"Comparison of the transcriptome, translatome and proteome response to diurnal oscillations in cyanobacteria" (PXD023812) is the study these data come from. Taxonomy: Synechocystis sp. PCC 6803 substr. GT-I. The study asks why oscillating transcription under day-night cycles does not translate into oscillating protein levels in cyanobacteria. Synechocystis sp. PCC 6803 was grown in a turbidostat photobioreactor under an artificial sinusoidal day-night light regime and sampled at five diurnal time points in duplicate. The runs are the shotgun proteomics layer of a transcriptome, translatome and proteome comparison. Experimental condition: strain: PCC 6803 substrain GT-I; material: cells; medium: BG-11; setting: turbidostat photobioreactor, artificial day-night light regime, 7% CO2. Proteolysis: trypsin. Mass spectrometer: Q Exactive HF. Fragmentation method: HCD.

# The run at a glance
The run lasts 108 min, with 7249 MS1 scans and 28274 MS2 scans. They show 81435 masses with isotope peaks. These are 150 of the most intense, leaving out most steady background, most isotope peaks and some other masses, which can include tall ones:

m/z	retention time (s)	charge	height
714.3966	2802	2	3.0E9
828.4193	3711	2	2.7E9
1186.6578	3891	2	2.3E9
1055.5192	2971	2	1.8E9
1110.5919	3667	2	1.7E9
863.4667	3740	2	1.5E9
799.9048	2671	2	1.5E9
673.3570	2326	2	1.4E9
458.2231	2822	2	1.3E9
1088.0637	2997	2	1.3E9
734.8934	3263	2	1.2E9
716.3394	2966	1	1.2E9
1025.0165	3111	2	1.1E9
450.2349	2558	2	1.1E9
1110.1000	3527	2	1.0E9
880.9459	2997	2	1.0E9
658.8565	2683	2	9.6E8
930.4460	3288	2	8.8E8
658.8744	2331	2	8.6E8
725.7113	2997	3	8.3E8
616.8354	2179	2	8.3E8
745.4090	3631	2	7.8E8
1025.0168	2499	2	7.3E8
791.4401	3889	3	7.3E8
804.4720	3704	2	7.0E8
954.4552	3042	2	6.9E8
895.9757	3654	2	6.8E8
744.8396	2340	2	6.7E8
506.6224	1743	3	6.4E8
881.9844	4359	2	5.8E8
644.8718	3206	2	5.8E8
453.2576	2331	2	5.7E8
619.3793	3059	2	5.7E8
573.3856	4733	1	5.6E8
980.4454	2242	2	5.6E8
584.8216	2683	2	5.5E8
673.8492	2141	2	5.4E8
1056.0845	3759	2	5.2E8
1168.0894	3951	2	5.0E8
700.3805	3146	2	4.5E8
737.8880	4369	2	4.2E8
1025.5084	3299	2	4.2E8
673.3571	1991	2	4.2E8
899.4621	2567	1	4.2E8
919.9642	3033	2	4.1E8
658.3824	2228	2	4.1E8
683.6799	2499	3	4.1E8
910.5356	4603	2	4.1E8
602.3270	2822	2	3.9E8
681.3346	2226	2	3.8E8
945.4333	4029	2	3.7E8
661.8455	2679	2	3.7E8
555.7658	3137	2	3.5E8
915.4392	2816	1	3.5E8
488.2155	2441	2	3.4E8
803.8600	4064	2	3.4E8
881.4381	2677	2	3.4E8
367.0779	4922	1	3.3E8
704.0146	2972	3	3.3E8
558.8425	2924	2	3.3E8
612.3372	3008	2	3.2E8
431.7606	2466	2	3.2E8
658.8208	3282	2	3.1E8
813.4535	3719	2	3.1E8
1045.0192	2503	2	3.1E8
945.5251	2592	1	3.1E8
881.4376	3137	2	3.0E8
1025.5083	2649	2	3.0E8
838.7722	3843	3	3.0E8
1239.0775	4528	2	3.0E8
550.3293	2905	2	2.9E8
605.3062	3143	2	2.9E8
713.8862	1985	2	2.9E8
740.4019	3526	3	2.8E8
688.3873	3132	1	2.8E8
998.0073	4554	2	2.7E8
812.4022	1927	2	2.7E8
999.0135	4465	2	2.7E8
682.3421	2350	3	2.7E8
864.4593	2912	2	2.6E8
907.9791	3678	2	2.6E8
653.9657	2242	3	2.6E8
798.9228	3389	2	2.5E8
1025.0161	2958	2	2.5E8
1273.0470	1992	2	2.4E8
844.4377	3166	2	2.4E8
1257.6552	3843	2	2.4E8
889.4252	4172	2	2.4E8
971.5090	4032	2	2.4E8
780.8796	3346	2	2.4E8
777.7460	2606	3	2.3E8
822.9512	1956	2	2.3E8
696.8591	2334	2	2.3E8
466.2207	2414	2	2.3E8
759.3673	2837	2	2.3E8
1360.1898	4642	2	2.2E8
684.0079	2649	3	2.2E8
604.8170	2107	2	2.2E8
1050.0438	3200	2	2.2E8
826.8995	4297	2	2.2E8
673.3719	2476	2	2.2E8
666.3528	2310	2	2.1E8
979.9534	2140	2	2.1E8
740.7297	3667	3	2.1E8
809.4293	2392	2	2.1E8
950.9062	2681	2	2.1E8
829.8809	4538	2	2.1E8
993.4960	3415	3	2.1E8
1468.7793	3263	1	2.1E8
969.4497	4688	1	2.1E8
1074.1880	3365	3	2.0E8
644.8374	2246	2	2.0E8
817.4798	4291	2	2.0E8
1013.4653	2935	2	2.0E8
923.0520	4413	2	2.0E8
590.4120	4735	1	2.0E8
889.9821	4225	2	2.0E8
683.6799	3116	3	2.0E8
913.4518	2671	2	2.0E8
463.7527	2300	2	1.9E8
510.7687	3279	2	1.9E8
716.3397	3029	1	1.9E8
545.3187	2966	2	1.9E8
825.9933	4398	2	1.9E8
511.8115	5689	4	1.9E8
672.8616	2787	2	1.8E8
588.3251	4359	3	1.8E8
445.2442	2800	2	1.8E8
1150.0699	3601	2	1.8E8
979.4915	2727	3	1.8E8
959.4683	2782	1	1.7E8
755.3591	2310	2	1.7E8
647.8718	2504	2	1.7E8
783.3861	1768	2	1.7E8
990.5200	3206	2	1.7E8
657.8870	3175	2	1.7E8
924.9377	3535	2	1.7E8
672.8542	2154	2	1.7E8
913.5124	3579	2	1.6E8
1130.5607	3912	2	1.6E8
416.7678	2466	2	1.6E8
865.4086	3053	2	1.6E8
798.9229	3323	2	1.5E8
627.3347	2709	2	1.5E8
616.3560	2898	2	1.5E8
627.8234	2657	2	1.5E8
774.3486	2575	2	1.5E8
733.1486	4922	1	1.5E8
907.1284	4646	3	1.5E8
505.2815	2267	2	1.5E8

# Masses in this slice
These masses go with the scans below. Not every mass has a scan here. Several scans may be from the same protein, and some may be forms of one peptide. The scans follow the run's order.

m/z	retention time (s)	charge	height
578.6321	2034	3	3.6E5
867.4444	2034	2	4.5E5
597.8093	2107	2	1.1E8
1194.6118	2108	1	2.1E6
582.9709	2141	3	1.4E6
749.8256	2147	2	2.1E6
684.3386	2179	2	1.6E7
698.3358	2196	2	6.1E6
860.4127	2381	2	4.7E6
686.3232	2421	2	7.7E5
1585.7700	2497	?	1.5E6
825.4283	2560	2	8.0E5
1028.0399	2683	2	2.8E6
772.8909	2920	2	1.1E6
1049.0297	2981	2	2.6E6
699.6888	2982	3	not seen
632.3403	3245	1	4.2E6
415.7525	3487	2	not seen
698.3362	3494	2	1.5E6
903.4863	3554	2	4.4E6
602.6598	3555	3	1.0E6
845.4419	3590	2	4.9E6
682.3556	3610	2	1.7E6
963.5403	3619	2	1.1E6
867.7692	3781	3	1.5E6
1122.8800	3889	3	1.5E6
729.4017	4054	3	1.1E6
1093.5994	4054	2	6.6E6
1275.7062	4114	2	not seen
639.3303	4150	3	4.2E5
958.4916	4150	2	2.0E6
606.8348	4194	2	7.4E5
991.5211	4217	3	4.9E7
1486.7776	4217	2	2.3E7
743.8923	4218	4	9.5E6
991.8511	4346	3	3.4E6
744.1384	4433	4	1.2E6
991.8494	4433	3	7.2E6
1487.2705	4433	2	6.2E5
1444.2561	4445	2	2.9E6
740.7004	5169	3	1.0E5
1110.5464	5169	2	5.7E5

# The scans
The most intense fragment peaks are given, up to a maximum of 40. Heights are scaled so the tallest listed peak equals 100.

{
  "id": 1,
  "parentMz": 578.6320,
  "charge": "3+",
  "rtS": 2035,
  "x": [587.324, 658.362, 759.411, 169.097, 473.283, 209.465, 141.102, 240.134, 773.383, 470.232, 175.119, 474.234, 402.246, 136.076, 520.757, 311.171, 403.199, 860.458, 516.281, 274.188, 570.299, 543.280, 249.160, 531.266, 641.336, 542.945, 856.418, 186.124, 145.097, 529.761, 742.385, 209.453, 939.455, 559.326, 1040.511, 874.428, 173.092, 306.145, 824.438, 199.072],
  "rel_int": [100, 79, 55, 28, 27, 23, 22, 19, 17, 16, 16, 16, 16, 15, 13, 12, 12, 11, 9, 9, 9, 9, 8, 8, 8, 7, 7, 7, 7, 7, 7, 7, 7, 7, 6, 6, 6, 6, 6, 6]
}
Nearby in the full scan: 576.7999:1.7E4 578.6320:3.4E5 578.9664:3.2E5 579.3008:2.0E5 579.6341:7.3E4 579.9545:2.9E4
Fragment matches:
Imm-Y: 136.076
a2: 141.102
internal-TA-CO: 145.097
b2: 169.097
internal-TA: 173.092
y1: 175.119
b3: 240.134
y2: 274.188
internal-AAY: 306.145
b4: 311.171
y3: 402.246
internal-PAAY: 403.199
y4: 473.283
b5: 474.234
internal-PAAYI: 516.281
y10-H2O²⁺: 529.761
a6: 559.326
y5-NH3: 570.299
b6: 587.324
y6-NH3: 641.336
b7: 658.362
y7-NH3: 742.385
y7: 759.411
b8: 773.383
b9-H2O: 856.418
y8: 860.458
b9: 874.428
Sequence: APAAYIADTTTANAQVR - 99%
From: magnesium chelatase (chlH, P73020)

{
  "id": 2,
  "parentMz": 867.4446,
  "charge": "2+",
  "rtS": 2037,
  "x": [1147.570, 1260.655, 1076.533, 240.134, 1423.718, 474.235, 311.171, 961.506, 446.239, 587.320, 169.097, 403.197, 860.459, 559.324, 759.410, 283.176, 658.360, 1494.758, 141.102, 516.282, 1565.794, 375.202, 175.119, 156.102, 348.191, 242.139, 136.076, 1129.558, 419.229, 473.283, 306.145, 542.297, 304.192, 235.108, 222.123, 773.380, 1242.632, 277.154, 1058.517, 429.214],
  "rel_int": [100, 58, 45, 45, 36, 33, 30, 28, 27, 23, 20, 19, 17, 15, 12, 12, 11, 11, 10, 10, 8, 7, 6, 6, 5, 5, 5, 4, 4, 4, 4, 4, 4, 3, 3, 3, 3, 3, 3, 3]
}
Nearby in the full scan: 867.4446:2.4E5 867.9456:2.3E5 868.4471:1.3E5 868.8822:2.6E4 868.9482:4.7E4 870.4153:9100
The same neutral mass as scan 1, in a different charge state and at about the same time. The peaks in common include scan 1's b5, b6, b7, b8, y1, y4, y7 and y8.
Fragment matches:
Imm-Y: 136.076
a2: 141.102
b2: 169.097
y1: 175.119
b3-H2O: 222.123
internal-AY: 235.108
b3: 240.134
internal-YI: 277.154
a4: 283.176
internal-AAY: 306.145
b4: 311.171
internal-AYI: 348.191
internal-PAAY: 403.197
internal-AAYI: 419.229
a5: 446.239
y4: 473.283
b5: 474.235
internal-PAAYI: 516.282
a6: 559.324
b6: 587.320
b7: 658.360
y7: 759.410
b8: 773.380
y8: 860.459
y9: 961.506
b11-H2O: 1058.517
b11: 1076.533
b12-H2O: 1129.558
b12: 1147.570
y12: 1260.655
y13: 1423.718
y14: 1494.758
y15: 1565.794
Sequence: APAAYIADTTTANAQVR - 99%
From: magnesium chelatase (chlH, P73020)

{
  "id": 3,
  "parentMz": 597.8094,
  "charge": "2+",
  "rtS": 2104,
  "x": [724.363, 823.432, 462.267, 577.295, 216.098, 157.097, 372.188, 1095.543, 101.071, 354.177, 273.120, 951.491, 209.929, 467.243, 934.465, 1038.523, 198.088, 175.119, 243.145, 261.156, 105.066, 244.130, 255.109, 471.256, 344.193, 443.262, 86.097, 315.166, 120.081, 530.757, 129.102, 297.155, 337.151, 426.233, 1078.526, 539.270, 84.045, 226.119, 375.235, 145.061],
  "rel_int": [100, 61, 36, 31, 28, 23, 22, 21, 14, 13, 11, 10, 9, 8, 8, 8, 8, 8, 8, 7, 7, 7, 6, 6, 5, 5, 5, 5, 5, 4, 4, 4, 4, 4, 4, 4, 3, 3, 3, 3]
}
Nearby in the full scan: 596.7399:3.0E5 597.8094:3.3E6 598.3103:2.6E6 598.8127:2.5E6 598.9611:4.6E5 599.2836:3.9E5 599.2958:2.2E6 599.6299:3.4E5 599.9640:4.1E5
Fragment matches:
Imm-Q-NH3: 84.045
Imm-L/I: 86.097
Imm-Q: 101.071
Imm-F: 120.081
a2: 129.102
internal-GS: 145.061
b2: 157.097
y1: 175.119
internal-SQ-H2O: 198.088
internal-SQ: 216.098
b3-H2O: 226.119
b3: 244.130
internal-GSQ-H2O: 255.109
internal-GSQ: 273.120
internal-SQV-H2O: 297.155
internal-SQV: 315.166
a4: 344.193
b4-H2O: 354.177
b4: 372.188
y3: 375.235
a5: 443.262
y4: 462.267
y8-H2O²⁺: 467.243
b5: 471.256
y10-H2O²⁺: 539.270
y5: 577.295
y6: 724.363
y7: 823.432
y8-NH3: 934.465
y8: 951.491
y9: 1038.523
y10-NH3: 1078.526
y10: 1095.543
Sequence: VGSQVFDSSLR - 99%
From: ATP synthase subunit delta (atpH, P27180)

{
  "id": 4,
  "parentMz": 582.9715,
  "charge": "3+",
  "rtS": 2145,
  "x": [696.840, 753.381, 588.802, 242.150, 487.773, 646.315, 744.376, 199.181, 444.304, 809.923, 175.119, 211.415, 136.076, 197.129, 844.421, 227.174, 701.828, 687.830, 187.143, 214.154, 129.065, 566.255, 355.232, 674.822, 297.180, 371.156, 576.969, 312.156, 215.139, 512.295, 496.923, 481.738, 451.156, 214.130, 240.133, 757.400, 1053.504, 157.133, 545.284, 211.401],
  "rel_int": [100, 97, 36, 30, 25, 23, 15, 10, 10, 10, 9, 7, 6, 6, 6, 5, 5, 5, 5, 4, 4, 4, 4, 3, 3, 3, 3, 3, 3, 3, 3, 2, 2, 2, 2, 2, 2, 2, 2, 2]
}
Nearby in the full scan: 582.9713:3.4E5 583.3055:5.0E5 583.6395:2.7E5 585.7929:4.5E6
Fragment matches:
b2: 129.065
y1: 175.119
internal-LT-CO: 187.143
internal-LT-H2O: 197.129
internal-IL-CO: 199.181
a3: 214.154
internal-LT: 215.139
internal-IL: 227.174
b3: 242.150
b4: 355.232
y3: 444.304
y8²⁺: 487.773
y9²⁺: 545.284
prec-H2O³⁺: 576.969
y10²⁺: 588.802
y11²⁺: 646.315
y12-H2O²⁺: 687.830
y12²⁺: 696.840
y13-H2O²⁺: 744.376
y13²⁺: 753.381
y6-NH3: 757.400
y14²⁺: 809.923
y7-NH3: 844.421
Sequence: GAILTDSDLSNTDLRR - 99%
From: Slr0719 protein (slr0719, Q55201)

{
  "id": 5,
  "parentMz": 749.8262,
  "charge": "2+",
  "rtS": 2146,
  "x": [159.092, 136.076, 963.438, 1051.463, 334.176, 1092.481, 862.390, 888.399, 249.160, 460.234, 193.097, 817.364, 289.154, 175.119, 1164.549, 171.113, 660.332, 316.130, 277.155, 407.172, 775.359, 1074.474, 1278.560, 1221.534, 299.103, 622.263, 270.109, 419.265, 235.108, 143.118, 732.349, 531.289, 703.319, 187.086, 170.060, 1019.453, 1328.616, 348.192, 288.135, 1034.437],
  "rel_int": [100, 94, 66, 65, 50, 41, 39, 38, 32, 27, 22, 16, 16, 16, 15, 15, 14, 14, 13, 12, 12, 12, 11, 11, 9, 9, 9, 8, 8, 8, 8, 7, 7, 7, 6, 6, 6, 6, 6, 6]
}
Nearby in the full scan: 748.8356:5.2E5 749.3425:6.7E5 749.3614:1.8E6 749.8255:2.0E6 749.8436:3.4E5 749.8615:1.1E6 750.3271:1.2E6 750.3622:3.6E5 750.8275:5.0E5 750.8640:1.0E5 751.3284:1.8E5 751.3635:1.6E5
Fragment matches:
Imm-Y: 136.076
Imm-W: 159.092
y1: 175.119
a2: 193.097
internal-WE-CO: 288.135
internal-WE: 316.130
b3: 407.172
y4: 531.289
y5: 660.332
y6: 775.359
y7: 862.390
y8: 963.438
y9-H2O: 1074.474
y9: 1092.481
y10: 1278.560
Sequence: GYWETSDENLER - 99%
From: magnesium chelatase (chlH, P73020)
Likely interfering peptide: VAYIYANNEPMGR/2 at m/z 749.36, with b2 171.113, b3 334.176, y4 460.234, y6 703.319, y7 817.364, y8 888.399, y9 1051.463, y10 1164.549

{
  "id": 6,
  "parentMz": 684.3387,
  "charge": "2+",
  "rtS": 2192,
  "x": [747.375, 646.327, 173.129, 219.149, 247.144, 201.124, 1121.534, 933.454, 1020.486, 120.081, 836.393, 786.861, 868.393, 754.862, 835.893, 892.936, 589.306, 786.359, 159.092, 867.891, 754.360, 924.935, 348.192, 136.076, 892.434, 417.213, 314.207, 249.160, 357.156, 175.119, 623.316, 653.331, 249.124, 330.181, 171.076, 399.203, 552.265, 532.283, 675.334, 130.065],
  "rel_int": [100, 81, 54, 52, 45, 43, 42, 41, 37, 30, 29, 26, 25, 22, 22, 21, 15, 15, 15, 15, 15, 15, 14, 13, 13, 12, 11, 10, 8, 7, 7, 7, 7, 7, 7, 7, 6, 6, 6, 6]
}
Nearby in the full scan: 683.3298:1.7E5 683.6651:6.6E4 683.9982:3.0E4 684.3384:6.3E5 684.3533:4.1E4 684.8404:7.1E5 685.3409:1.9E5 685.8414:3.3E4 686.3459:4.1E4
Fragment matches:
Imm-F: 120.081
Imm-W: 159.092
y1: 175.119
a2: 219.149
b2: 247.144
internal-FT: 249.124
b3-H2O: 330.181
b3: 348.192
b4-H2O: 417.213
y6: 532.283
y12-H2O²⁺: 552.265
y7: 589.306
y8: 646.327
prec-H2O²⁺: 675.334
y9: 747.375
b8: 836.393
y10: 933.454
y11: 1020.486
y12: 1121.534
Sequence: VFTSWTGGGAAASR - 99%
From: Protease 1 (P15636, Achromobacter lyticus), a common contaminant

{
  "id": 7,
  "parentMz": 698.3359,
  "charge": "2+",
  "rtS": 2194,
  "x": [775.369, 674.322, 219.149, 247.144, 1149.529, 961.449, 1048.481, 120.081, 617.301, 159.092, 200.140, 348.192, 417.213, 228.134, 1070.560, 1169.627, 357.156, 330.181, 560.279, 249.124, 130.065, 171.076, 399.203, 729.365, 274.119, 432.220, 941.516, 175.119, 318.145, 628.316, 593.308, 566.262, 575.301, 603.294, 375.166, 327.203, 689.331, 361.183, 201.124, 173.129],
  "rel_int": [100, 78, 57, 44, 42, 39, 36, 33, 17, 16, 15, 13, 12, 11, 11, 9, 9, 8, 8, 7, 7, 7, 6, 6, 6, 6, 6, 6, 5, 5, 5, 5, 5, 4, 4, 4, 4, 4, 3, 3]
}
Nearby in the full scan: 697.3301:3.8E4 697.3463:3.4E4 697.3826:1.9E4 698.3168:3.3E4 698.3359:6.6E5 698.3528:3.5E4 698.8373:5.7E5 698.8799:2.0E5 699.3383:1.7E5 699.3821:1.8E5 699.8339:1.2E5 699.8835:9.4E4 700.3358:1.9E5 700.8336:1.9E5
Against scan 6, this peptide measures about 27.99 Da heavier. Shared peaks include scan 6's b2, b3 and y1. Moved by the same mass: that scan's y6 to 560.279, y7 to 617.301, y8 to 674.322, y9 to 775.369, y10 to 961.449.
Fragment matches:
Imm-F: 120.081
Imm-W: 159.092
y1: 175.119
a2: 219.149
b2: 247.144
internal-FT: 249.124
internal-SW: 274.119
b3-H2O: 330.181
b3: 348.192
internal-TSW-H2O: 357.156
y3: 361.183
internal-TSW: 375.166
b4-H2O: 417.213
y4: 432.220
y6: 560.279
y12-H2O²⁺: 566.262
b5-H2O: 603.294
y7: 617.301
y8: 674.322
prec-H2O²⁺: 689.331
y9: 775.369
y10: 961.449
y11: 1048.481
y12: 1149.529
Sequence: VFTSWTGGGAAAS[Formyl]R - 90%
From: Protease 1 (P15636, Achromobacter lyticus), a common contaminant

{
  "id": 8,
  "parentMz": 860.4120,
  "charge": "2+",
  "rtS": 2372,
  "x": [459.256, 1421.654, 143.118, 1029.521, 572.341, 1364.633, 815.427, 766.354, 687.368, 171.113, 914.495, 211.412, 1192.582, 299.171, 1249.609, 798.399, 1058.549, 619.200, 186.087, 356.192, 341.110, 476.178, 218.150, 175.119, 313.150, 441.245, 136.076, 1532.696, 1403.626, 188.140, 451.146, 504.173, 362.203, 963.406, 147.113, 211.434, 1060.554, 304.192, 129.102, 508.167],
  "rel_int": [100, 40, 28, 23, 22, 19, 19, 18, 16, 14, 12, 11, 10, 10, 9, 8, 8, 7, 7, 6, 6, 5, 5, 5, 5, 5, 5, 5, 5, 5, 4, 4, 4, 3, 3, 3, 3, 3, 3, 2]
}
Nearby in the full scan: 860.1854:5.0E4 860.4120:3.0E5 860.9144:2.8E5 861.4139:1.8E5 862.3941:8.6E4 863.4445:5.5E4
Fragment matches:
y1-H2O: 129.102
Imm-Y: 136.076
a2: 143.118
y1: 147.113
b2: 171.113
internal-QG: 186.087
y2: 218.150
b3: 299.171
internal-PGSA: 313.150
b4: 356.192
y4: 362.203
y5-H2O: 441.245
internal-N[Deamidated]GYD: 451.146
y5: 459.256
y6: 572.341
y7: 687.368
y15-H2O²⁺: 766.354
y8-NH3: 798.399
y8: 815.427
y9: 914.495
y10: 1029.521
y11: 1192.582
y12: 1249.609
y13: 1364.633
y14: 1421.654
y15-NH3: 1532.696
Sequence: GLQGN[Deamidated]GYDVQDLPGSAK - 99%
From: magnesium chelatase (chlH, P73020)

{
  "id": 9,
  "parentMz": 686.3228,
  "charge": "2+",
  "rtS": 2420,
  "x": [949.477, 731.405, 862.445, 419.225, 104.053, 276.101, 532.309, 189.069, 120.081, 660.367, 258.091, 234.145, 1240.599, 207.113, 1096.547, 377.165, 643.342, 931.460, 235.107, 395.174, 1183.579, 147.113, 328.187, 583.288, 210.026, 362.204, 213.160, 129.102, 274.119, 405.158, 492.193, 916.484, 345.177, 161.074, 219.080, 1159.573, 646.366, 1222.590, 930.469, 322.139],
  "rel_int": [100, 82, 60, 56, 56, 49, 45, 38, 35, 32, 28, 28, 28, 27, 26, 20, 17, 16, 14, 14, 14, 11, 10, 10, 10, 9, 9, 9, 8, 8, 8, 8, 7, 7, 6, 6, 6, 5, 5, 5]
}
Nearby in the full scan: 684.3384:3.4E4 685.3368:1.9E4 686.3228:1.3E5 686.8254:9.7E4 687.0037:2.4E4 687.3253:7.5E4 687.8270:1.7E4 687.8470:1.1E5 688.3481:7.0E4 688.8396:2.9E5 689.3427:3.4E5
Fragment matches:
Imm-M: 104.053
Imm-F: 120.081
y1-H2O: 129.102
y1: 147.113
a2: 161.074
b2: 189.069
internal-SF-CO: 207.113
internal-SM: 219.080
y2: 234.145
internal-SF: 235.107
b3-H2O: 258.091
b3: 276.101
internal-SFS: 322.139
y3-NH3: 345.177
y3: 362.204
b4-H2O: 405.158
y4: 419.225
b5-H2O: 492.193
y5: 532.309
y11-H2O²⁺: 583.288
y6-NH3: 643.342
y6: 660.367
y7: 731.405
y8: 862.445
y9-H2O: 931.460
y9: 949.477
y10: 1096.547
y11: 1183.579
y12-H2O: 1222.590
y12: 1240.599
Sequence: MGSFSMAQLGQSK - 99%
From: magnesium chelatase (chlH, P73020)

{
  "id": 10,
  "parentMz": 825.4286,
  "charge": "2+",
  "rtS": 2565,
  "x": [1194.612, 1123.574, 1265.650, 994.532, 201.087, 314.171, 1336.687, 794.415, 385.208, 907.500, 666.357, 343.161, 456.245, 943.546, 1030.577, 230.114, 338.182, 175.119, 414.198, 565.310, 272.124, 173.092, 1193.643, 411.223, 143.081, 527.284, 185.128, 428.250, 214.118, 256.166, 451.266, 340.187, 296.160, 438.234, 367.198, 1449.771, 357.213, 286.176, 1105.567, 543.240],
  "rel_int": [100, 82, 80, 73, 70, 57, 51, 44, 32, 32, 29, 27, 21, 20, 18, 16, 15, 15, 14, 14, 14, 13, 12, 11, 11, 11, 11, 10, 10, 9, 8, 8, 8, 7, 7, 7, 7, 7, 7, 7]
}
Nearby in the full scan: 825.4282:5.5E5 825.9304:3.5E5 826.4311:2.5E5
Fragment matches:
internal-AA: 143.081
a2: 173.092
y1: 175.119
internal-IA: 185.128
b2: 201.087
internal-AAA: 214.118
internal-QT: 230.114
internal-IAA: 256.166
internal-AAE: 272.124
a3: 286.176
b3-H2O: 296.160
b3: 314.171
y2: 338.182
internal-AAAE: 343.161
a4: 357.213
b4-H2O: 367.198
b4: 385.208
a5: 428.250
b5-H2O: 438.234
y3: 451.266
b5: 456.245
b6: 527.284
y4: 565.310
y5: 666.357
y6: 794.415
y7: 907.500
y8: 994.532
y9-H2O: 1105.567
y9: 1123.574
y10: 1194.612
y11: 1265.650
y12: 1336.687
y13: 1449.771
Sequence: AEIAAAESLQTNLYR - 99%
From: Slr1301 protein (slr1301, P72839)

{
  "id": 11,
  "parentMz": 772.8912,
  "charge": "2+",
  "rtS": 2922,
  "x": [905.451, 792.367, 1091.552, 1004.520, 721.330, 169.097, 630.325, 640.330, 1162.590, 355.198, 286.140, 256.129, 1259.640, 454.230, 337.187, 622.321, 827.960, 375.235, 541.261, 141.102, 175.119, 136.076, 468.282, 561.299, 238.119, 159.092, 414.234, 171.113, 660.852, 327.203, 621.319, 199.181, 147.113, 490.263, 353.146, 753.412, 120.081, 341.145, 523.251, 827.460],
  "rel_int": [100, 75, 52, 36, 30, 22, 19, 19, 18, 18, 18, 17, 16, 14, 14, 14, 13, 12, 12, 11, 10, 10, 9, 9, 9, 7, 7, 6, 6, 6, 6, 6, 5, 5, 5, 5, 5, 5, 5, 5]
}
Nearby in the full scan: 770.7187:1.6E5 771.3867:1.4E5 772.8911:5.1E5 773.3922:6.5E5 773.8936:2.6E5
Fragment matches:
internal-PA-CO: 141.102
internal-PA: 169.097
b2: 171.113
y1: 175.119
internal-PAS-H2O: 238.119
internal-PAS: 256.129
b3: 286.140
internal-GDPA: 341.145
internal-PASV: 355.198
y3: 375.235
b5: 454.230
internal-PASVI: 468.282
y4: 490.263
b6-H2O: 523.251
b6: 541.261
y5: 561.299
y12-H2O²⁺: 621.319
b7-H2O: 622.321
y12²⁺: 630.325
b7: 640.330
y6: 721.330
b8: 753.412
y7: 792.367
y8: 905.451
y9: 1004.520
y10: 1091.552
y11: 1162.590
y12: 1259.640
Sequence: LGDPASVIAC[Carbamidomethyl]ADSIR - 99%
From: UDP-glucose 4-epimerase (galE, P72903)

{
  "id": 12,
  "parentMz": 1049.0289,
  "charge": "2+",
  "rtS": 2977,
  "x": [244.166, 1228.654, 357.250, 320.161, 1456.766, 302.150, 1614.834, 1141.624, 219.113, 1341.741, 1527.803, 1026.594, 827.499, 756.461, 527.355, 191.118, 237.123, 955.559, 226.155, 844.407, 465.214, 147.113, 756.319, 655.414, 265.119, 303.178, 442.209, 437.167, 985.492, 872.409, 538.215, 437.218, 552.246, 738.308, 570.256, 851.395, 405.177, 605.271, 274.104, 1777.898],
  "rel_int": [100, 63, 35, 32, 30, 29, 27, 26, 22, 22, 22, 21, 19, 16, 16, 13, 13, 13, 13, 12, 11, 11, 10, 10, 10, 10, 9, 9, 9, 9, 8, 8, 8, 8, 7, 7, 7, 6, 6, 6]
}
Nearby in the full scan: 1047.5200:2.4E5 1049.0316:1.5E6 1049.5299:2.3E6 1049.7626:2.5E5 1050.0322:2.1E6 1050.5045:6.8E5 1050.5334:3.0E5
Fragment matches:
y1: 147.113
a2: 191.118
b2: 219.113
y2-H2O: 226.155
internal-TY-CO: 237.123
y2: 244.166
internal-TY: 265.119
internal-SAD: 274.104
b3-H2O: 302.150
b3: 320.161
y3: 357.250
internal-YSAD: 437.167
b4-H2O: 465.214
y5: 527.355
b5-H2O: 552.246
b5: 570.256
y6: 655.414
b7-H2O: 738.308
b7: 756.319
y7: 756.461
y8: 827.499
b8-H2O: 851.395
y9: 955.559
y10: 1026.594
y11: 1141.624
y12: 1228.654
y13: 1341.741
y14: 1456.766
y15: 1527.803
y16: 1614.834
y17: 1777.898
Sequence: AFTYSADLSDAQATQGIIPK - 99%
From: Glucose dehydrogenase (gdh, P73684)

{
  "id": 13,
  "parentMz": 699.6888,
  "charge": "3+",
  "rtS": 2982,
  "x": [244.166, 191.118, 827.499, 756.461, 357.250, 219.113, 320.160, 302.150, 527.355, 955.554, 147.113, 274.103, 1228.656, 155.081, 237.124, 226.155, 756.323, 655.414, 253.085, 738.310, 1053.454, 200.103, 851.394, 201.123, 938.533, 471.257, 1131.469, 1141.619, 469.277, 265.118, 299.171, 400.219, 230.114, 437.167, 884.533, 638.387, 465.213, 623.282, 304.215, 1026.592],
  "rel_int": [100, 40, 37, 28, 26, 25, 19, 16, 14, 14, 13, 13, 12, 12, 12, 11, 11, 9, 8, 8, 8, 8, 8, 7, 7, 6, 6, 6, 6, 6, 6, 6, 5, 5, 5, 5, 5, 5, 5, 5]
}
Same neutral mass as scan 12, in a different charge state and at about the same time. Recurring here: scan 12's y5, y6, y7, y8, y9, y10, y11 and y12.
Fragment matches:
y1: 147.113
a2: 191.118
internal-AQ: 200.103
internal-LS: 201.123
b2: 219.113
y2-H2O: 226.155
internal-TQ: 230.114
internal-TY-CO: 237.124
y2: 244.166
internal-TY: 265.118
internal-SAD: 274.103
internal-QGI: 299.171
b3-H2O: 302.150
b3: 320.160
y3: 357.250
internal-TQGI: 400.219
internal-YSAD: 437.167
b4-H2O: 465.213
y9-H2O²⁺: 469.277
y5: 527.355
b6-H2O: 623.282
y6-NH3: 638.387
y6: 655.414
b7-H2O: 738.310
b7: 756.323
y7: 756.461
y8: 827.499
b8-H2O: 851.394
y9-NH3: 938.533
y9: 955.554
y10: 1026.592
b10-H2O: 1053.454
y11: 1141.619
y12: 1228.656
Sequence: AFTYSADLSDAQATQGIIPK - 99%
From: Glucose dehydrogenase (gdh, P73684)

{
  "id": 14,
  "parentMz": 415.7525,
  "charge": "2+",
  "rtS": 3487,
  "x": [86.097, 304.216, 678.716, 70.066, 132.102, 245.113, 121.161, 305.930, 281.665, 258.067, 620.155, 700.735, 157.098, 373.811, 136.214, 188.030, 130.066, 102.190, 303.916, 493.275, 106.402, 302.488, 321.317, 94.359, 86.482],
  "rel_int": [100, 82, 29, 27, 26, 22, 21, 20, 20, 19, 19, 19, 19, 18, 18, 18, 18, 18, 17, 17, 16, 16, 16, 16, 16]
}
Fragment matches:
Imm-L/I: 86.097
y1: 132.102
b2: 157.098
Sequence: VGLSLGTAL - 90%
From: ATP synthase subunit delta (atpH, P27180)

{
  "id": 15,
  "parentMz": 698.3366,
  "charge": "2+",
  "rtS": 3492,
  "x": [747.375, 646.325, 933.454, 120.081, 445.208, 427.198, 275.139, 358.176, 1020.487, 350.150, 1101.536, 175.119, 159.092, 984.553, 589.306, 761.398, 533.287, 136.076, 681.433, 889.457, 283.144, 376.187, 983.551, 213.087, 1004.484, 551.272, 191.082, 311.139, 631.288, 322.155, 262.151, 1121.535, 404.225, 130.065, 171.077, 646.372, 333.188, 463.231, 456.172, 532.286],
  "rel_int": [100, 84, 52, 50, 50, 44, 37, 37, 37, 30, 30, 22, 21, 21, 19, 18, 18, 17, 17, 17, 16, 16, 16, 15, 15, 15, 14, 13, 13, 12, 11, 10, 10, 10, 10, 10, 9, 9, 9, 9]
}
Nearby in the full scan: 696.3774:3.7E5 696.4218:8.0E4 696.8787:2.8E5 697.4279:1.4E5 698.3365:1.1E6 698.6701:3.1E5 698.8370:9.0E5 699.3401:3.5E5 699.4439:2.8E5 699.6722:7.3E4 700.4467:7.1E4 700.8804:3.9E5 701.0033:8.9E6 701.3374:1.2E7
Compared with scan 6, the neutral mass is about 28.00 Da heavier. The peaks in common include scan 6's y1, y6, y7, y8, y9, y10, y11 and y12. Moved by the same mass: scan 6's b2 to 275.139, b3 to 376.187.
Fragment matches:
Imm-F: 120.081
Imm-W: 159.092
y1: 175.119
y2: 262.151
b2: 275.139
y3: 333.188
b3-H2O: 358.176
b3: 376.187
y4: 404.225
b4-H2O: 445.208
y6: 532.286
y7: 589.306
b5-H2O: 631.288
y8: 646.325
y9: 747.375
y10: 933.454
y11: 1020.487
y12: 1121.535
Sequence: [Formyl]-VFTSWTGGGAAASR - 90%
From: Protease 1 (P15636, Achromobacter lyticus), a common contaminant

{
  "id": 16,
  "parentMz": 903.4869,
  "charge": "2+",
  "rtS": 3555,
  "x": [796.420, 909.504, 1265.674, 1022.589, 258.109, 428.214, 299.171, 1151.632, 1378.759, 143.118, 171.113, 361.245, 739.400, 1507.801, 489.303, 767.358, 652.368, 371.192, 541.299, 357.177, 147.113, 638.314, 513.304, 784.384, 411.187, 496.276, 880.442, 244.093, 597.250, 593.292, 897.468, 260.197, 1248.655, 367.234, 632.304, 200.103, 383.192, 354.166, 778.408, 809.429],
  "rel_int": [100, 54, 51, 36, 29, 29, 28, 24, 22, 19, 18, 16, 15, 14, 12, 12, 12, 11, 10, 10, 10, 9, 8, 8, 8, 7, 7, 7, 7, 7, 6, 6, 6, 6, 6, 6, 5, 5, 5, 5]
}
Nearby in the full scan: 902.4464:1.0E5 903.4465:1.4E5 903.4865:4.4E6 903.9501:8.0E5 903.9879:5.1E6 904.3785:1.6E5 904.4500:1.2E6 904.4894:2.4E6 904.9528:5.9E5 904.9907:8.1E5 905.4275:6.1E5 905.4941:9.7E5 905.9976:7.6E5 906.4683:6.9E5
Fragment matches:
a2: 143.118
y1: 147.113
b2: 171.113
internal-NE: 244.093
internal-QE: 258.109
y2: 260.197
b3: 299.171
internal-ELN: 357.177
y3: 361.245
internal-LQE: 371.192
b4-NH3: 411.187
b4: 428.214
y4: 489.303
a5: 513.304
b5: 541.299
b6-NH3: 638.314
y5: 652.368
y6: 739.400
b7-NH3: 767.358
y7-H2O: 778.408
b7: 784.384
y7: 796.420
y14-H2O²⁺: 809.429
b8-NH3: 880.442
b8: 897.468
y8: 909.504
y9: 1022.589
y10: 1151.632
y11-NH3: 1248.655
y11: 1265.674
y12: 1378.759
y13: 1507.801
Sequence: GLQELNELIGSYQTLK - 99%
From: magnesium chelatase (chlH, P73020)

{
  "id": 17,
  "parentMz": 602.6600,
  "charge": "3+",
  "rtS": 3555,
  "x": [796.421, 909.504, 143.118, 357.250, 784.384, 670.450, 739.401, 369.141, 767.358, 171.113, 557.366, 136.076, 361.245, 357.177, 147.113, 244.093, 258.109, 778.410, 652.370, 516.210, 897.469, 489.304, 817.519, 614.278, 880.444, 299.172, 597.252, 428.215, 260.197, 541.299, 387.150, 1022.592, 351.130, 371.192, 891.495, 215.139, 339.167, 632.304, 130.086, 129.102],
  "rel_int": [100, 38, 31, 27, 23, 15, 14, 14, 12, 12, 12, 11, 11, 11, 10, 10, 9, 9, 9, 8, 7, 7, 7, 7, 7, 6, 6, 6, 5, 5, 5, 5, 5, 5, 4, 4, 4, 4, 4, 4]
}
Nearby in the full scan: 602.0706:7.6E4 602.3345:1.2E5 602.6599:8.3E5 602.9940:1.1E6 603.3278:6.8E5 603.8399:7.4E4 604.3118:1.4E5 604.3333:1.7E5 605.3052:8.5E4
Same neutral mass as scan 16, in a different charge state and at about the same time. Shared peaks include scan 16's y2, y3, y4, y5, y6, y7, y8 and y9.
Fragment matches:
y1-H2O: 129.102
y1-NH3: 130.086
Imm-Y: 136.076
a2: 143.118
y1: 147.113
b2: 171.113
internal-TL: 215.139
internal-NE: 244.093
internal-QE: 258.109
y2: 260.197
b3: 299.172
internal-ELN-H2O: 339.167
internal-ELN: 357.177
y3: 361.245
internal-LQE: 371.192
b4: 428.215
y4: 489.304
b5: 541.299
y5: 652.370
y6: 739.401
b7-NH3: 767.358
y7-H2O: 778.410
b7: 784.384
y7: 796.421
b8-NH3: 880.444
y8-H2O: 891.495
b8: 897.469
y8: 909.504
y9: 1022.592
Sequence: GLQELNELIGSYQTLK - 99%
From: magnesium chelatase (chlH, P73020)

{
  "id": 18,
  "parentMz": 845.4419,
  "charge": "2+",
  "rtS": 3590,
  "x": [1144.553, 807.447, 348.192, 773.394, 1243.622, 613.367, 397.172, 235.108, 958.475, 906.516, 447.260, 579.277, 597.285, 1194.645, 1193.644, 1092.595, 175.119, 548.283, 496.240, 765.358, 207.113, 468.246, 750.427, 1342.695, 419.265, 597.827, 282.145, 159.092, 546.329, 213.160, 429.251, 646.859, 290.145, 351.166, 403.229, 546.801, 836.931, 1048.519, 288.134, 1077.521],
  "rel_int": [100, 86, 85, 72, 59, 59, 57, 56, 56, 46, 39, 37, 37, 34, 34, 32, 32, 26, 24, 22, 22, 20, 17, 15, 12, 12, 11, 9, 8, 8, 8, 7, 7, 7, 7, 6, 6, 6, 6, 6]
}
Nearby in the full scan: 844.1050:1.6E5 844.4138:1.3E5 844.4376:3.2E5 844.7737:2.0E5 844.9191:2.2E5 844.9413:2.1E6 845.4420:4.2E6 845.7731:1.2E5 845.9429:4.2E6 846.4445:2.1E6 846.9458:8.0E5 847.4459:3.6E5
Fragment matches:
Imm-W: 159.092
y1: 175.119
a2: 207.113
internal-LV: 213.160
b2: 235.108
b3: 348.192
a4: 419.265
b4-H2O: 429.251
b4: 447.260
b5: 546.329
y4: 548.283
y6: 773.394
prec-NH3²⁺: 836.931
y8: 958.475
y9: 1144.553
y10: 1243.622
y11: 1342.695
Sequence: SFLVVWNAPQPFER - 99%
From: Slr1940 protein (slr1940, P74500)

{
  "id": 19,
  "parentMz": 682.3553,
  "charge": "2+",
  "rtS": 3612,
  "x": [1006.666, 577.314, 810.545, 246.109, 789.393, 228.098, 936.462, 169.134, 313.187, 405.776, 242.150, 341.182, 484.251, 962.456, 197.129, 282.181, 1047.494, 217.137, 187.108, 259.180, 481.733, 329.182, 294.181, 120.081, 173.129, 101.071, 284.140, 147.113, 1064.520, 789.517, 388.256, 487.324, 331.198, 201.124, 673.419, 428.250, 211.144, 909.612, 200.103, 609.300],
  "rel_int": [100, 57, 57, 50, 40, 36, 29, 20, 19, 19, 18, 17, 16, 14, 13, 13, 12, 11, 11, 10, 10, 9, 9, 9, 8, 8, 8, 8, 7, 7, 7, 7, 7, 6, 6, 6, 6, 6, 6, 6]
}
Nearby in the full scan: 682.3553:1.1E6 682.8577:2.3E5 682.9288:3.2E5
Fragment matches:
Imm-Q: 101.071
Imm-F: 120.081
y1: 147.113
b2: 187.108
b3-H2O: 282.181
y2: 294.181
internal-SIQ: 329.182
b4: 428.250
y4: 577.314
y6: 789.393
y7: 936.462
y8-NH3: 1047.494
y8: 1064.520
Sequence: VSIQFPDPWFK - 99%
From: tRNA (guanine-N(7)-)-methyltransferase (trmB, P73161)

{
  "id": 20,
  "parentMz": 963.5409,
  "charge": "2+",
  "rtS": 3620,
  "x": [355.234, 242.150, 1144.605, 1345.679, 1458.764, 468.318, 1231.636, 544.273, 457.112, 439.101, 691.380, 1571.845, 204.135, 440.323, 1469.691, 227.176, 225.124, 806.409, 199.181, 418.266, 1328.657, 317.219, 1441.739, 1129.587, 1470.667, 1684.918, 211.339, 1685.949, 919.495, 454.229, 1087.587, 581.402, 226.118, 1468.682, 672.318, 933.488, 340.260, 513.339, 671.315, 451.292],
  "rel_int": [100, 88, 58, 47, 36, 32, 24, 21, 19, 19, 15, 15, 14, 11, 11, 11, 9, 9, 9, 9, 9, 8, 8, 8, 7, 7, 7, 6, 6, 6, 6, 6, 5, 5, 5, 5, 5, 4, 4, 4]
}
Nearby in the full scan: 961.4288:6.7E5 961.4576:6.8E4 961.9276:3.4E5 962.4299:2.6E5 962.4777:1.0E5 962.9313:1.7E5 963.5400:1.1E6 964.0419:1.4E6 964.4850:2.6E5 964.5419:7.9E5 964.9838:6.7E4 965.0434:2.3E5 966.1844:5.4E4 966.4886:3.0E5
Fragment matches:
internal-LI-CO: 199.181
y2: 204.135
b2-NH3: 225.124
internal-PQ: 226.118
internal-LI: 227.176
b2: 242.150
y3: 317.219
internal-LII: 340.260
b3: 355.234
y4: 418.266
a4: 440.323
b4-NH3: 451.292
internal-PQLD: 454.229
b4: 468.318
y5-H2O: 513.339
b5: 581.402
y6: 691.380
y7: 806.409
y8: 919.495
y10: 1144.605
y11: 1231.636
y12-NH3: 1328.657
y12: 1345.679
y13-NH3: 1441.739
y13: 1458.764
y14: 1571.845
y15: 1684.918
Sequence: LQLIINSPQLDC[Carbamidomethyl]LTLGK - 99%
From: Slr0719 protein (slr0719, Q55201)

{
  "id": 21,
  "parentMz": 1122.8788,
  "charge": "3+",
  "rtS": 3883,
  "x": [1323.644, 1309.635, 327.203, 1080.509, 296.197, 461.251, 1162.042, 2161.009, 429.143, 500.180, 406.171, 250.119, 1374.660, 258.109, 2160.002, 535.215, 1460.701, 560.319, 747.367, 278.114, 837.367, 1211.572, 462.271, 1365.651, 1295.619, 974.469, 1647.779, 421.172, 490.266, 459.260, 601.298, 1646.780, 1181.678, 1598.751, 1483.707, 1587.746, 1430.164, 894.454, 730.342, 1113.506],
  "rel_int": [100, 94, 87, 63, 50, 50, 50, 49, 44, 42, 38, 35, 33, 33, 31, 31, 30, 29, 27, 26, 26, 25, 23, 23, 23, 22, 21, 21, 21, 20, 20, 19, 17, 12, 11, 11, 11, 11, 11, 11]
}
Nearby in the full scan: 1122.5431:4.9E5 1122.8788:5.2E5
Fragment matches:
internal-NY-CO: 250.119
internal-QE: 258.109
internal-NY: 278.114
internal-PVV: 296.197
b3: 327.203
internal-NYQ: 406.171
internal-YQE: 421.172
internal-PVVY: 459.260
a4: 462.271
b4: 490.266
internal-NYQE: 535.215
b5-NH3: 601.298
b6-NH3: 730.342
b6: 747.367
y16²⁺: 974.469
y18²⁺: 1080.509
y9: 1113.506
y19²⁺: 1162.042
y20²⁺: 1211.572
y22²⁺: 1309.635
y11: 1323.644
y23-NH3²⁺: 1365.651
b24-NH3²⁺: 1430.164
y12: 1460.701
b14-H2O: 1587.746
y13: 1646.780
y13 M+1: 1647.779
y18: 2160.002
y18 M+1: 2161.009
Sequence: LVNYQEPVVYPDMGIWHPLSMQMFENVK via the M+2 peak - 90%
From: magnesium chelatase (chlH, P73020)

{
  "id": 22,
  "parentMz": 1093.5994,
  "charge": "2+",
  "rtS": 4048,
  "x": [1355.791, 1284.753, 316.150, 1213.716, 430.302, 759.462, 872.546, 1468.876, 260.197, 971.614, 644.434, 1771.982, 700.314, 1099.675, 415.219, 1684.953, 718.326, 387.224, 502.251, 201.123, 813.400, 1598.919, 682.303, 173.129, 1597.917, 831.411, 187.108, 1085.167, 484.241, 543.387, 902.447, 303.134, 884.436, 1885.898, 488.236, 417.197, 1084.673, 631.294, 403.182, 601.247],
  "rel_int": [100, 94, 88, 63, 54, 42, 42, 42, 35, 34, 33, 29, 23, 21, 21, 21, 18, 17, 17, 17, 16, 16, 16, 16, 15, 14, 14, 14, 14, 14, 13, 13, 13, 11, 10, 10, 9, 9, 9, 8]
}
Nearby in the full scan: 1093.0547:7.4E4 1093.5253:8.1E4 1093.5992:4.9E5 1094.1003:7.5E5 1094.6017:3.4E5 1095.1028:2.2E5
Fragment matches:
a2: 173.129
internal-VS: 187.108
b2: 201.123
y2: 260.197
b3: 316.150
a4: 387.224
internal-VSSE: 403.182
b4: 415.219
internal-SSEL: 417.197
y4: 430.302
b5-H2O: 484.241
b5: 502.251
y5: 543.387
y6: 644.434
b7-H2O: 700.314
b7: 718.326
y7: 759.462
b8-H2O: 813.400
b8: 831.411
y8: 872.546
b9-H2O: 884.436
b9: 902.447
y9: 971.614
y10: 1099.675
y11: 1213.716
y12: 1284.753
y13: 1355.791
y14: 1468.876
y15: 1597.917
y15 M+1: 1598.919
y16: 1684.953
y17: 1771.982
Sequence: SLDVSSELAANQVIDTIGILK - 99%
From: Sll1239 protein (sll1239, P74001)

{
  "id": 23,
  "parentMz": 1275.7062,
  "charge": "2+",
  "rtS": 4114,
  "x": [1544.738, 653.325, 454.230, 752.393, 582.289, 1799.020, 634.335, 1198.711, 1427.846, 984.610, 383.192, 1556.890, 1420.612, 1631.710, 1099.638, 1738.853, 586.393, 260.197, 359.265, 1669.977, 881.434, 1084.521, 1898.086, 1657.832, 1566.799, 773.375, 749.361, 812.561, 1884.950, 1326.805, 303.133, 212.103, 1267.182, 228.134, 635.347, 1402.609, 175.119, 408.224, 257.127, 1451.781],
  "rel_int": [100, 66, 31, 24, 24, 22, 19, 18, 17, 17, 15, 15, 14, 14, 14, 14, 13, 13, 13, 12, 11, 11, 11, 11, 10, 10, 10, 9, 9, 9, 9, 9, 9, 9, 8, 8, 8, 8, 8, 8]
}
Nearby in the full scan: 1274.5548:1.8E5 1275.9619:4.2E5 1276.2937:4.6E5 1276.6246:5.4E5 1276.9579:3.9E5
Fragment matches:
internal-LGG: 228.134
y2: 260.197
y3: 359.265
b4: 383.192
b5: 454.230
b6: 582.289
y6: 586.393
b7: 653.325
b8: 752.393
y8: 812.561
b9: 881.434
y10: 984.610
y11: 1099.638
y12: 1198.711
prec-NH3²⁺: 1267.182
y13: 1326.805
y14: 1427.846
b14: 1451.781
y15: 1556.890
b15: 1566.799
y16: 1669.977
b17: 1738.853
y17: 1799.020
y18: 1898.086
Sequence: [Gln->pyro-Glu]-QLTGAQAVELETKVDGDILGGIVIK - 99%
From: ATP synthase subunit delta (atpH, P27180)

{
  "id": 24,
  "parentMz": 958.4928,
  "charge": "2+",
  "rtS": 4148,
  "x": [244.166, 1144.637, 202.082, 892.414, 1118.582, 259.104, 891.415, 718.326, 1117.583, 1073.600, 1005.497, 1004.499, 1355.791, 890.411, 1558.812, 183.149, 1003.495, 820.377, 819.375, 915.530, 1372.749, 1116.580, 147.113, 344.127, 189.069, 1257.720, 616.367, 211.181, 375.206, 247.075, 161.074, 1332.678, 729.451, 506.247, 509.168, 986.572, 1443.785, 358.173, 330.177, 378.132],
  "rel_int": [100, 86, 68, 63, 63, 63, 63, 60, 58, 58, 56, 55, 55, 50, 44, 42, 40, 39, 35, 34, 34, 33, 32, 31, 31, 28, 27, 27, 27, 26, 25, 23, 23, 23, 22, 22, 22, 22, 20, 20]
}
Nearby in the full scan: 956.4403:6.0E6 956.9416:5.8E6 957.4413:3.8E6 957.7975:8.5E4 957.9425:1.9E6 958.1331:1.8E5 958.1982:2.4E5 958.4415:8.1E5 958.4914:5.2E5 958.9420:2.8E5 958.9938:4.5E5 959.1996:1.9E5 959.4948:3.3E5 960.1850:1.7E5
Fragment matches:
y1: 147.113
b2: 202.082
b3: 259.104
a4: 330.177
b4: 358.173
y5: 616.367
y6: 729.451
y7: 915.530
y8: 986.572
y9: 1073.600
y10: 1144.637
y11: 1257.720
y12: 1372.749
y13: 1443.785
y14: 1558.812
Sequence: NSGVDADIASAWIQELVK - 99%
From: Sll1239 protein (sll1239, P74001)

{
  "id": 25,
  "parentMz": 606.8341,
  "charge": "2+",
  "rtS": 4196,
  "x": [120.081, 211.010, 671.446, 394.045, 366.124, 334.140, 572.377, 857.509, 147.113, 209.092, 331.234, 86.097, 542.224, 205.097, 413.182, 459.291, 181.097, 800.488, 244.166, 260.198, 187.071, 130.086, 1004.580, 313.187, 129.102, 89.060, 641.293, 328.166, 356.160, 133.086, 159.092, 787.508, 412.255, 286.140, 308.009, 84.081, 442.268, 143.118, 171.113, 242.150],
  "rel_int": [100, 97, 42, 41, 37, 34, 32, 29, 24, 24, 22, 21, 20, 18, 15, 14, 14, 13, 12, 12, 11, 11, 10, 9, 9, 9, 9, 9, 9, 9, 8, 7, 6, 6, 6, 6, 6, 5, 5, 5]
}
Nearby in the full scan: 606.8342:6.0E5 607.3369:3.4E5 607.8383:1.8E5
Fragment matches:
Imm-K-NH3: 84.081
Imm-L/I: 86.097
Imm-F: 120.081
y1-H2O: 129.102
y1-NH3: 130.086
y1: 147.113
a2: 181.097
internal-GE: 187.071
internal-FG: 205.097
b2: 209.092
internal-LQ: 242.150
y2: 260.198
internal-GEV: 286.140
internal-LQA: 313.187
a3: 328.166
y3: 331.234
internal-FGE: 334.140
b3: 356.160
internal-VLQA: 412.255
b4: 413.182
y4-NH3: 442.268
y4: 459.291
b5: 542.224
y5: 572.377
b6: 641.293
y6: 671.446
y7: 800.488
y8: 857.509
y9: 1004.580
Sequence: [Gln->pyro-Glu]-QPFGEVLQALK - 99%
From: Elongation factor G-like protein (sll0830, Q55421)

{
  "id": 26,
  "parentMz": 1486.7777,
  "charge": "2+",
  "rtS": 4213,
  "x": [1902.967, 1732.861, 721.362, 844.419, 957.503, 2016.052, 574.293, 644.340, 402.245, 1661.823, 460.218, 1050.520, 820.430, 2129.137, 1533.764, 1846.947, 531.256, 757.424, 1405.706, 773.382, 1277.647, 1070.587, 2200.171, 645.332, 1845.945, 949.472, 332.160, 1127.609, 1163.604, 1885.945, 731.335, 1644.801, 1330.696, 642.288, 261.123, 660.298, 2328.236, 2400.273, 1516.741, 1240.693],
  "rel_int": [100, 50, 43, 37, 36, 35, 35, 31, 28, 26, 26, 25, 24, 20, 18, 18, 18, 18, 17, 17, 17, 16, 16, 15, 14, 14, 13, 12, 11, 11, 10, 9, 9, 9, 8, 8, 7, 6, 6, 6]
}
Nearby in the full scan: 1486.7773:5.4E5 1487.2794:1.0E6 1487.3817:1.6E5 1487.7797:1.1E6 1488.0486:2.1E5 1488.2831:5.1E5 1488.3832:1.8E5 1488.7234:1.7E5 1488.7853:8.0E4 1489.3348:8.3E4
Fragment matches:
internal-PY: 261.123
internal-PYA: 332.160
y3: 402.245
internal-PYAQ: 460.218
internal-PYAQA: 531.256
internal-PYAQAL: 644.340
y6: 721.362
b7: 773.382
y7: 820.430
b8: 844.419
y8: 949.472
b9: 957.503
y9: 1050.520
b10: 1070.587
b11: 1127.609
y10: 1163.604
b12: 1240.693
y11: 1277.647
y12: 1405.706
y13-NH3: 1516.741
y13: 1533.764
y14-NH3: 1644.801
y14: 1661.823
y15: 1732.861
y16: 1845.945
y16 M+1: 1846.947
y17-NH3: 1885.945
y17: 1902.967
y18: 2016.052
y19: 2129.137
y20: 2200.171
y21: 2328.236
Sequence: IAEPYAQALIGLAQQQNLTEVFGDNLR - 99%
From: ATP synthase subunit delta (atpH, P27180)

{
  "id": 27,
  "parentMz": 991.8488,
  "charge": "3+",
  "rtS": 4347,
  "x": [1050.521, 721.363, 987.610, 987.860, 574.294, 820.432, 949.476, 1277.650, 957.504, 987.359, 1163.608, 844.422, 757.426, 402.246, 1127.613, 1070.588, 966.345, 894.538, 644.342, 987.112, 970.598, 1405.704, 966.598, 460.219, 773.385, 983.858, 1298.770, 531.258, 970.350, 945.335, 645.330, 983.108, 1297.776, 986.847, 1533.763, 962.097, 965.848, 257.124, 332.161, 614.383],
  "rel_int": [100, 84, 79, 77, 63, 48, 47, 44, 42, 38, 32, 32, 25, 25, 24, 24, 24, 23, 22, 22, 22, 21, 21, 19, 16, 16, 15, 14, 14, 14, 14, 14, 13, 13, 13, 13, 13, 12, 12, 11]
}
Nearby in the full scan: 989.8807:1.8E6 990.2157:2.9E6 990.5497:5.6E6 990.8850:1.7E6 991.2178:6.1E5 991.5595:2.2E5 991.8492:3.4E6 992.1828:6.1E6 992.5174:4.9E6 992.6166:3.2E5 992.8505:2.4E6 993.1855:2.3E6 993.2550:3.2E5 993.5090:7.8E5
Relative to scan 26, this peptide measures about 0.98 Da heavier. Recurring here: that scan's y6, y7, y8, y9, y10, y11, y12 and y13.
Fragment matches:
internal-QQ: 257.124
internal-PYA: 332.161
y3: 402.246
internal-PYAQ: 460.219
internal-PYAQA: 531.258
internal-PYAQAL: 644.342
b6: 645.330
y6: 721.363
b7: 773.385
y7: 820.432
b8: 844.422
y8: 949.476
b9: 957.504
y9: 1050.521
b10: 1070.588
b11: 1127.613
y10: 1163.608
y11: 1277.650
y12: 1405.704
y13: 1533.763
Sequence: IAEPYAQALIGLAQ[Deamidated]QQNLTEVFGDNLR - 80%; alternatively IAEPYAQALIGLAQQ[Deamidated]QNLTEVFGDNLR - 10%
The site of the modification is ambiguous.
From: ATP synthase subunit delta (atpH, P27180)

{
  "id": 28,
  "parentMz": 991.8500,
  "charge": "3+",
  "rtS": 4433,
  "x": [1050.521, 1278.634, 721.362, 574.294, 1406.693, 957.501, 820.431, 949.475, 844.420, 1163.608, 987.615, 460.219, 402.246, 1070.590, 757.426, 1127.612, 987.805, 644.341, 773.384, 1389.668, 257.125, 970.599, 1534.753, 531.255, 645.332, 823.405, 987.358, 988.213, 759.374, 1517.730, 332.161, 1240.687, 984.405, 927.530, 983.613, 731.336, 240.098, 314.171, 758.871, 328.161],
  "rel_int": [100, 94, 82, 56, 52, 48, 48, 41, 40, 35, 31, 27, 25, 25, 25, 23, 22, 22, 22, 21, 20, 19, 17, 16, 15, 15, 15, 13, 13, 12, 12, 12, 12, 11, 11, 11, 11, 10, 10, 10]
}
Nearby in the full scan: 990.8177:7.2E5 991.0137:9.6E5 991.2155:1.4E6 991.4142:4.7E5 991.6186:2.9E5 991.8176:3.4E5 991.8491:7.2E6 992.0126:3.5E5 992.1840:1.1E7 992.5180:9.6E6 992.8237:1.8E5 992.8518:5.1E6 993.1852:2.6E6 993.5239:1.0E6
Relative to scan 26, the neutral mass is about 0.99 Da heavier. Shared peaks include scan 26's b11, b12, y3, y6, y7, y8, y9 and y10. Shifted by that mass: that scan's y11 to 1278.634, y12 to 1406.693, y13 to 1534.753.
Fragment matches:
internal-QQ: 257.125
b3: 314.171
internal-AQQ: 328.161
internal-PYA: 332.161
y3: 402.246
internal-PYAQ: 460.219
internal-PYAQA: 531.255
internal-PYAQAL: 644.341
y6: 721.362
y13-H2O²⁺: 758.871
y13-H2O²⁺ M+1: 759.374
b7: 773.384
y7: 820.431
b8: 844.420
y8: 949.475
b9: 957.501
y9: 1050.521
b10: 1070.590
b11: 1127.612
y10: 1163.608
b12: 1240.687
y11: 1278.634
y12-NH3: 1389.668
y12: 1406.693
y13-NH3: 1517.730
y13: 1534.753
Sequence: IAEPYAQALIGLAQQQN[Deamidated]LTEVFGDNLR - 99%
From: ATP synthase subunit delta (atpH, P27180)

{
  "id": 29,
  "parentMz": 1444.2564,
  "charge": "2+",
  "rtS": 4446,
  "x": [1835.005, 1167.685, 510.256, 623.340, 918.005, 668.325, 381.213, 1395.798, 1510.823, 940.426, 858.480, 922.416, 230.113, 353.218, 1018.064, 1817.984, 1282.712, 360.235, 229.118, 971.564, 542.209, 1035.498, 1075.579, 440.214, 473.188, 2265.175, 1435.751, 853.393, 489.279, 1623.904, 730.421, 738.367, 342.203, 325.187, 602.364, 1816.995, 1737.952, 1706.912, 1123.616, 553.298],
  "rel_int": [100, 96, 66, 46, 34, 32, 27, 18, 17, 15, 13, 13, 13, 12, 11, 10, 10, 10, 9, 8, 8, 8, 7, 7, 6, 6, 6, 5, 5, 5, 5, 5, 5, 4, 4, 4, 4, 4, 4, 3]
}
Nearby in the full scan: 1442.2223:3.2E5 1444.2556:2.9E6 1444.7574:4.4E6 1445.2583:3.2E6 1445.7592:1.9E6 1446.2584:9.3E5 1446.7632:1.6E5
Fragment matches:
internal-VE: 229.118
internal-IPN: 325.187
internal-IVE: 342.203
a4: 353.218
y3: 360.235
b4: 381.213
internal-PNID: 440.214
internal-EIDD: 473.188
y4: 489.279
b5: 510.256
internal-PNIDL: 553.298
y5: 602.364
b6: 623.340
internal-PNIDLD: 668.325
y6: 730.421
b7: 738.367
b8: 853.393
y7: 858.480
y16²⁺: 918.005
b9-H2O: 922.416
b9: 940.426
y8: 971.564
y18²⁺: 1018.064
b10-H2O: 1035.498
y19²⁺: 1075.579
y10: 1167.685
y11: 1282.712
y12: 1395.798
prec-NH3²⁺: 1435.751
y13: 1510.823
y14: 1623.904
y15: 1737.952
y16-H2O: 1816.995
y16-NH3: 1817.984
y16: 1835.005
y20: 2265.175
Sequence: [Gln->pyro-Glu]-QGIVEIDDSIPNIDLDPVIQQLEGRK - 99%
From: Slr1301 protein (slr1301, P72839)

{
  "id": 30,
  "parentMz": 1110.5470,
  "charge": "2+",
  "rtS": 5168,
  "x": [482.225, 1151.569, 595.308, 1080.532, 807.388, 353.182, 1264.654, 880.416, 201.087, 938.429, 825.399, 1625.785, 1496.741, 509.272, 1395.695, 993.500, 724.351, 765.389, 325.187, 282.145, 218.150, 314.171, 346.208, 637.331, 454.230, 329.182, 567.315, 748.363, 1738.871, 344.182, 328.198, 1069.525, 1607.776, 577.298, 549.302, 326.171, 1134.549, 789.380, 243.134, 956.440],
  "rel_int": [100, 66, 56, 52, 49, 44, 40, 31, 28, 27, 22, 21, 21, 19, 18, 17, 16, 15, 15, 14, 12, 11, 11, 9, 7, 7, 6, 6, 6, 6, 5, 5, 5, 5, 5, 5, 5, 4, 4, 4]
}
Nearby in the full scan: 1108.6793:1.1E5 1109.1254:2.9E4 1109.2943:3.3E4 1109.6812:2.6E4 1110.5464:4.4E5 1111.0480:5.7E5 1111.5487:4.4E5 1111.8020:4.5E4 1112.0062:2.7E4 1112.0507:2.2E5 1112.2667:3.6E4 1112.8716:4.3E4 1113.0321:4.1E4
Fragment matches:
internal-AE: 201.087
y2: 218.150
internal-EI: 243.134
b3: 282.145
internal-LAE: 314.171
a4: 325.187
internal-IET-H2O: 326.171
y3-H2O: 328.198
y3-NH3: 329.182
internal-IET: 344.182
y3: 346.208
b4: 353.182
a5: 454.230
b5: 482.225
y4: 509.272
a6: 567.315
b6-H2O: 577.298
b6: 595.308
y5: 637.331
b7: 724.351
y6-NH3: 748.363
y6: 765.389
b8-H2O: 807.388
b8: 825.399
y7: 880.416
b9-H2O: 938.429
b9: 956.440
y8: 993.500
b10: 1069.525
y9: 1080.532
y10-NH3: 1134.549
y10: 1151.569
y11: 1264.654
y12: 1395.695
y13: 1496.741
y14-H2O: 1607.776
y14: 1625.785
y15: 1738.871
Sequence: [Gln->pyro-Glu]-QGLAEIETMIASLDQQYQAK - 99%
From: Slr1301 protein (slr1301, P72839)

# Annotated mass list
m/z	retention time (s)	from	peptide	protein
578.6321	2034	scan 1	APAAYIADTTTANAQVR	chlH
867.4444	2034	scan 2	APAAYIADTTTANAQVR	chlH
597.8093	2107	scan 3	VGSQVFDSSLR	atpH
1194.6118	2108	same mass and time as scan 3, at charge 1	VGSQVFDSSLR	atpH
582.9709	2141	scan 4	GAILTDSDLSNTDLRR	Slr0719 protein (Q55201)
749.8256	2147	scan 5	GYWETSDENLER	chlH
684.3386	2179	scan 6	VFTSWTGGGAAASR	Protease 1 (P15636) of Achromobacter lyticus, a contaminant
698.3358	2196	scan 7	VFTSWTGGGAAAS[Formyl]R	Protease 1 (P15636) of Achromobacter lyticus, a contaminant
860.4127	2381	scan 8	GLQGN[Deamidated]GYDVQDLPGSAK	chlH
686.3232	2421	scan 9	MGSFSMAQLGQSK	chlH
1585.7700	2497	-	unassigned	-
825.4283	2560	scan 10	AEIAAAESLQTNLYR	Slr1301 protein (P72839)
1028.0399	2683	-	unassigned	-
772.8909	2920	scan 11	LGDPASVIAC[Carbamidomethyl]ADSIR	galE
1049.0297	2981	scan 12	AFTYSADLSDAQATQGIIPK	gdh
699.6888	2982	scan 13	AFTYSADLSDAQATQGIIPK	gdh
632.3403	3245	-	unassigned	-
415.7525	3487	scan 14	VGLSLGTAL	atpH
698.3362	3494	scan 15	[Formyl]-VFTSWTGGGAAASR	Protease 1 (P15636) of Achromobacter lyticus, a contaminant
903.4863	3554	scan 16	GLQELNELIGSYQTLK	chlH
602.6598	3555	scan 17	GLQELNELIGSYQTLK	chlH
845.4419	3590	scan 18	SFLVVWNAPQPFER	Slr1940 protein (P74500)
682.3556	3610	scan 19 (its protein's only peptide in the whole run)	VSIQFPDPWFK	trmB (rests on one peptide)
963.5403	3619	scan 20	LQLIINSPQLDC[Carbamidomethyl]LTLGK	Slr0719 protein (Q55201)
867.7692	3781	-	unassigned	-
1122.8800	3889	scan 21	LVNYQEPVVYPDMGIWHPLSMQMFENVK via the M+2 peak	chlH
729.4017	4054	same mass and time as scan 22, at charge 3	SLDVSSELAANQVIDTIGILK	Sll1239 protein (P74001)
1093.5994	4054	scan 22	SLDVSSELAANQVIDTIGILK	Sll1239 protein (P74001)
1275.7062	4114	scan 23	[Gln->pyro-Glu]-QLTGAQAVELETKVDGDILGGIVIK	atpH
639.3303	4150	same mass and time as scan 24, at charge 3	NSGVDADIASAWIQELVK	Sll1239 protein (P74001)
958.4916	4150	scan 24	NSGVDADIASAWIQELVK	Sll1239 protein (P74001)
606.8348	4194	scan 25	[Gln->pyro-Glu]-QPFGEVLQALK	sll0830
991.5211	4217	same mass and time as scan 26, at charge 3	IAEPYAQALIGLAQQQNLTEVFGDNLR	atpH
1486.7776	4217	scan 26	IAEPYAQALIGLAQQQNLTEVFGDNLR	atpH
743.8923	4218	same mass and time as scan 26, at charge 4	IAEPYAQALIGLAQQQNLTEVFGDNLR	atpH
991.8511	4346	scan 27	IAEPYAQALIGLAQ[Deamidated]QQNLTEVFGDNLR (site uncertain)	atpH
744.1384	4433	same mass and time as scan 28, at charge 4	IAEPYAQALIGLAQQQN[Deamidated]LTEVFGDNLR	atpH
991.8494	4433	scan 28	IAEPYAQALIGLAQQQN[Deamidated]LTEVFGDNLR	atpH
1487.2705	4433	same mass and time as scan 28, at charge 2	IAEPYAQALIGLAQQQN[Deamidated]LTEVFGDNLR	atpH
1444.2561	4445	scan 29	[Gln->pyro-Glu]-QGIVEIDDSIPNIDLDPVIQQLEGRK	Slr1301 protein (P72839)
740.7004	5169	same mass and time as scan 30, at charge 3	[Gln->pyro-Glu]-QGLAEIETMIASLDQQYQAK	Slr1301 protein (P72839)
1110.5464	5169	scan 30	[Gln->pyro-Glu]-QGLAEIETMIASLDQQYQAK	Slr1301 protein (P72839)

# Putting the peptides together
- Scans 1, 2, 5, 8, 9, 16, 17 and 21: 6 peptides of magnesium chelatase (chlH, P73020). These scans cover residues 126-138, 222-249, 486-502, 688-703, 1193-1209 and 1304-1315 of its 1331 residues.
- Scans 3, 14, 23, 26, 27 and 28: 4 peptides of ATP synthase subunit delta (atpH, P27180). These scans cover residues 10-36, 136-171 and 177-185 of its 185 residues.
- Scans 4 and 20: 2 peptides of Slr0719 protein (slr0719, Q55201). These scans cover residues 226-242 and 279-294 of its 388 residues.
- Scans 10, 29 and 30: 3 peptides of Slr1301 protein (slr1301, P72839). These scans cover residues 282-296, 416-441 and 460-479 of its 535 residues.
- Scans 22 and 24: 2 peptides of Sll1239 protein (sll1239, P74001). These scans cover residues 114-131 and 136-156 of its 178 residues.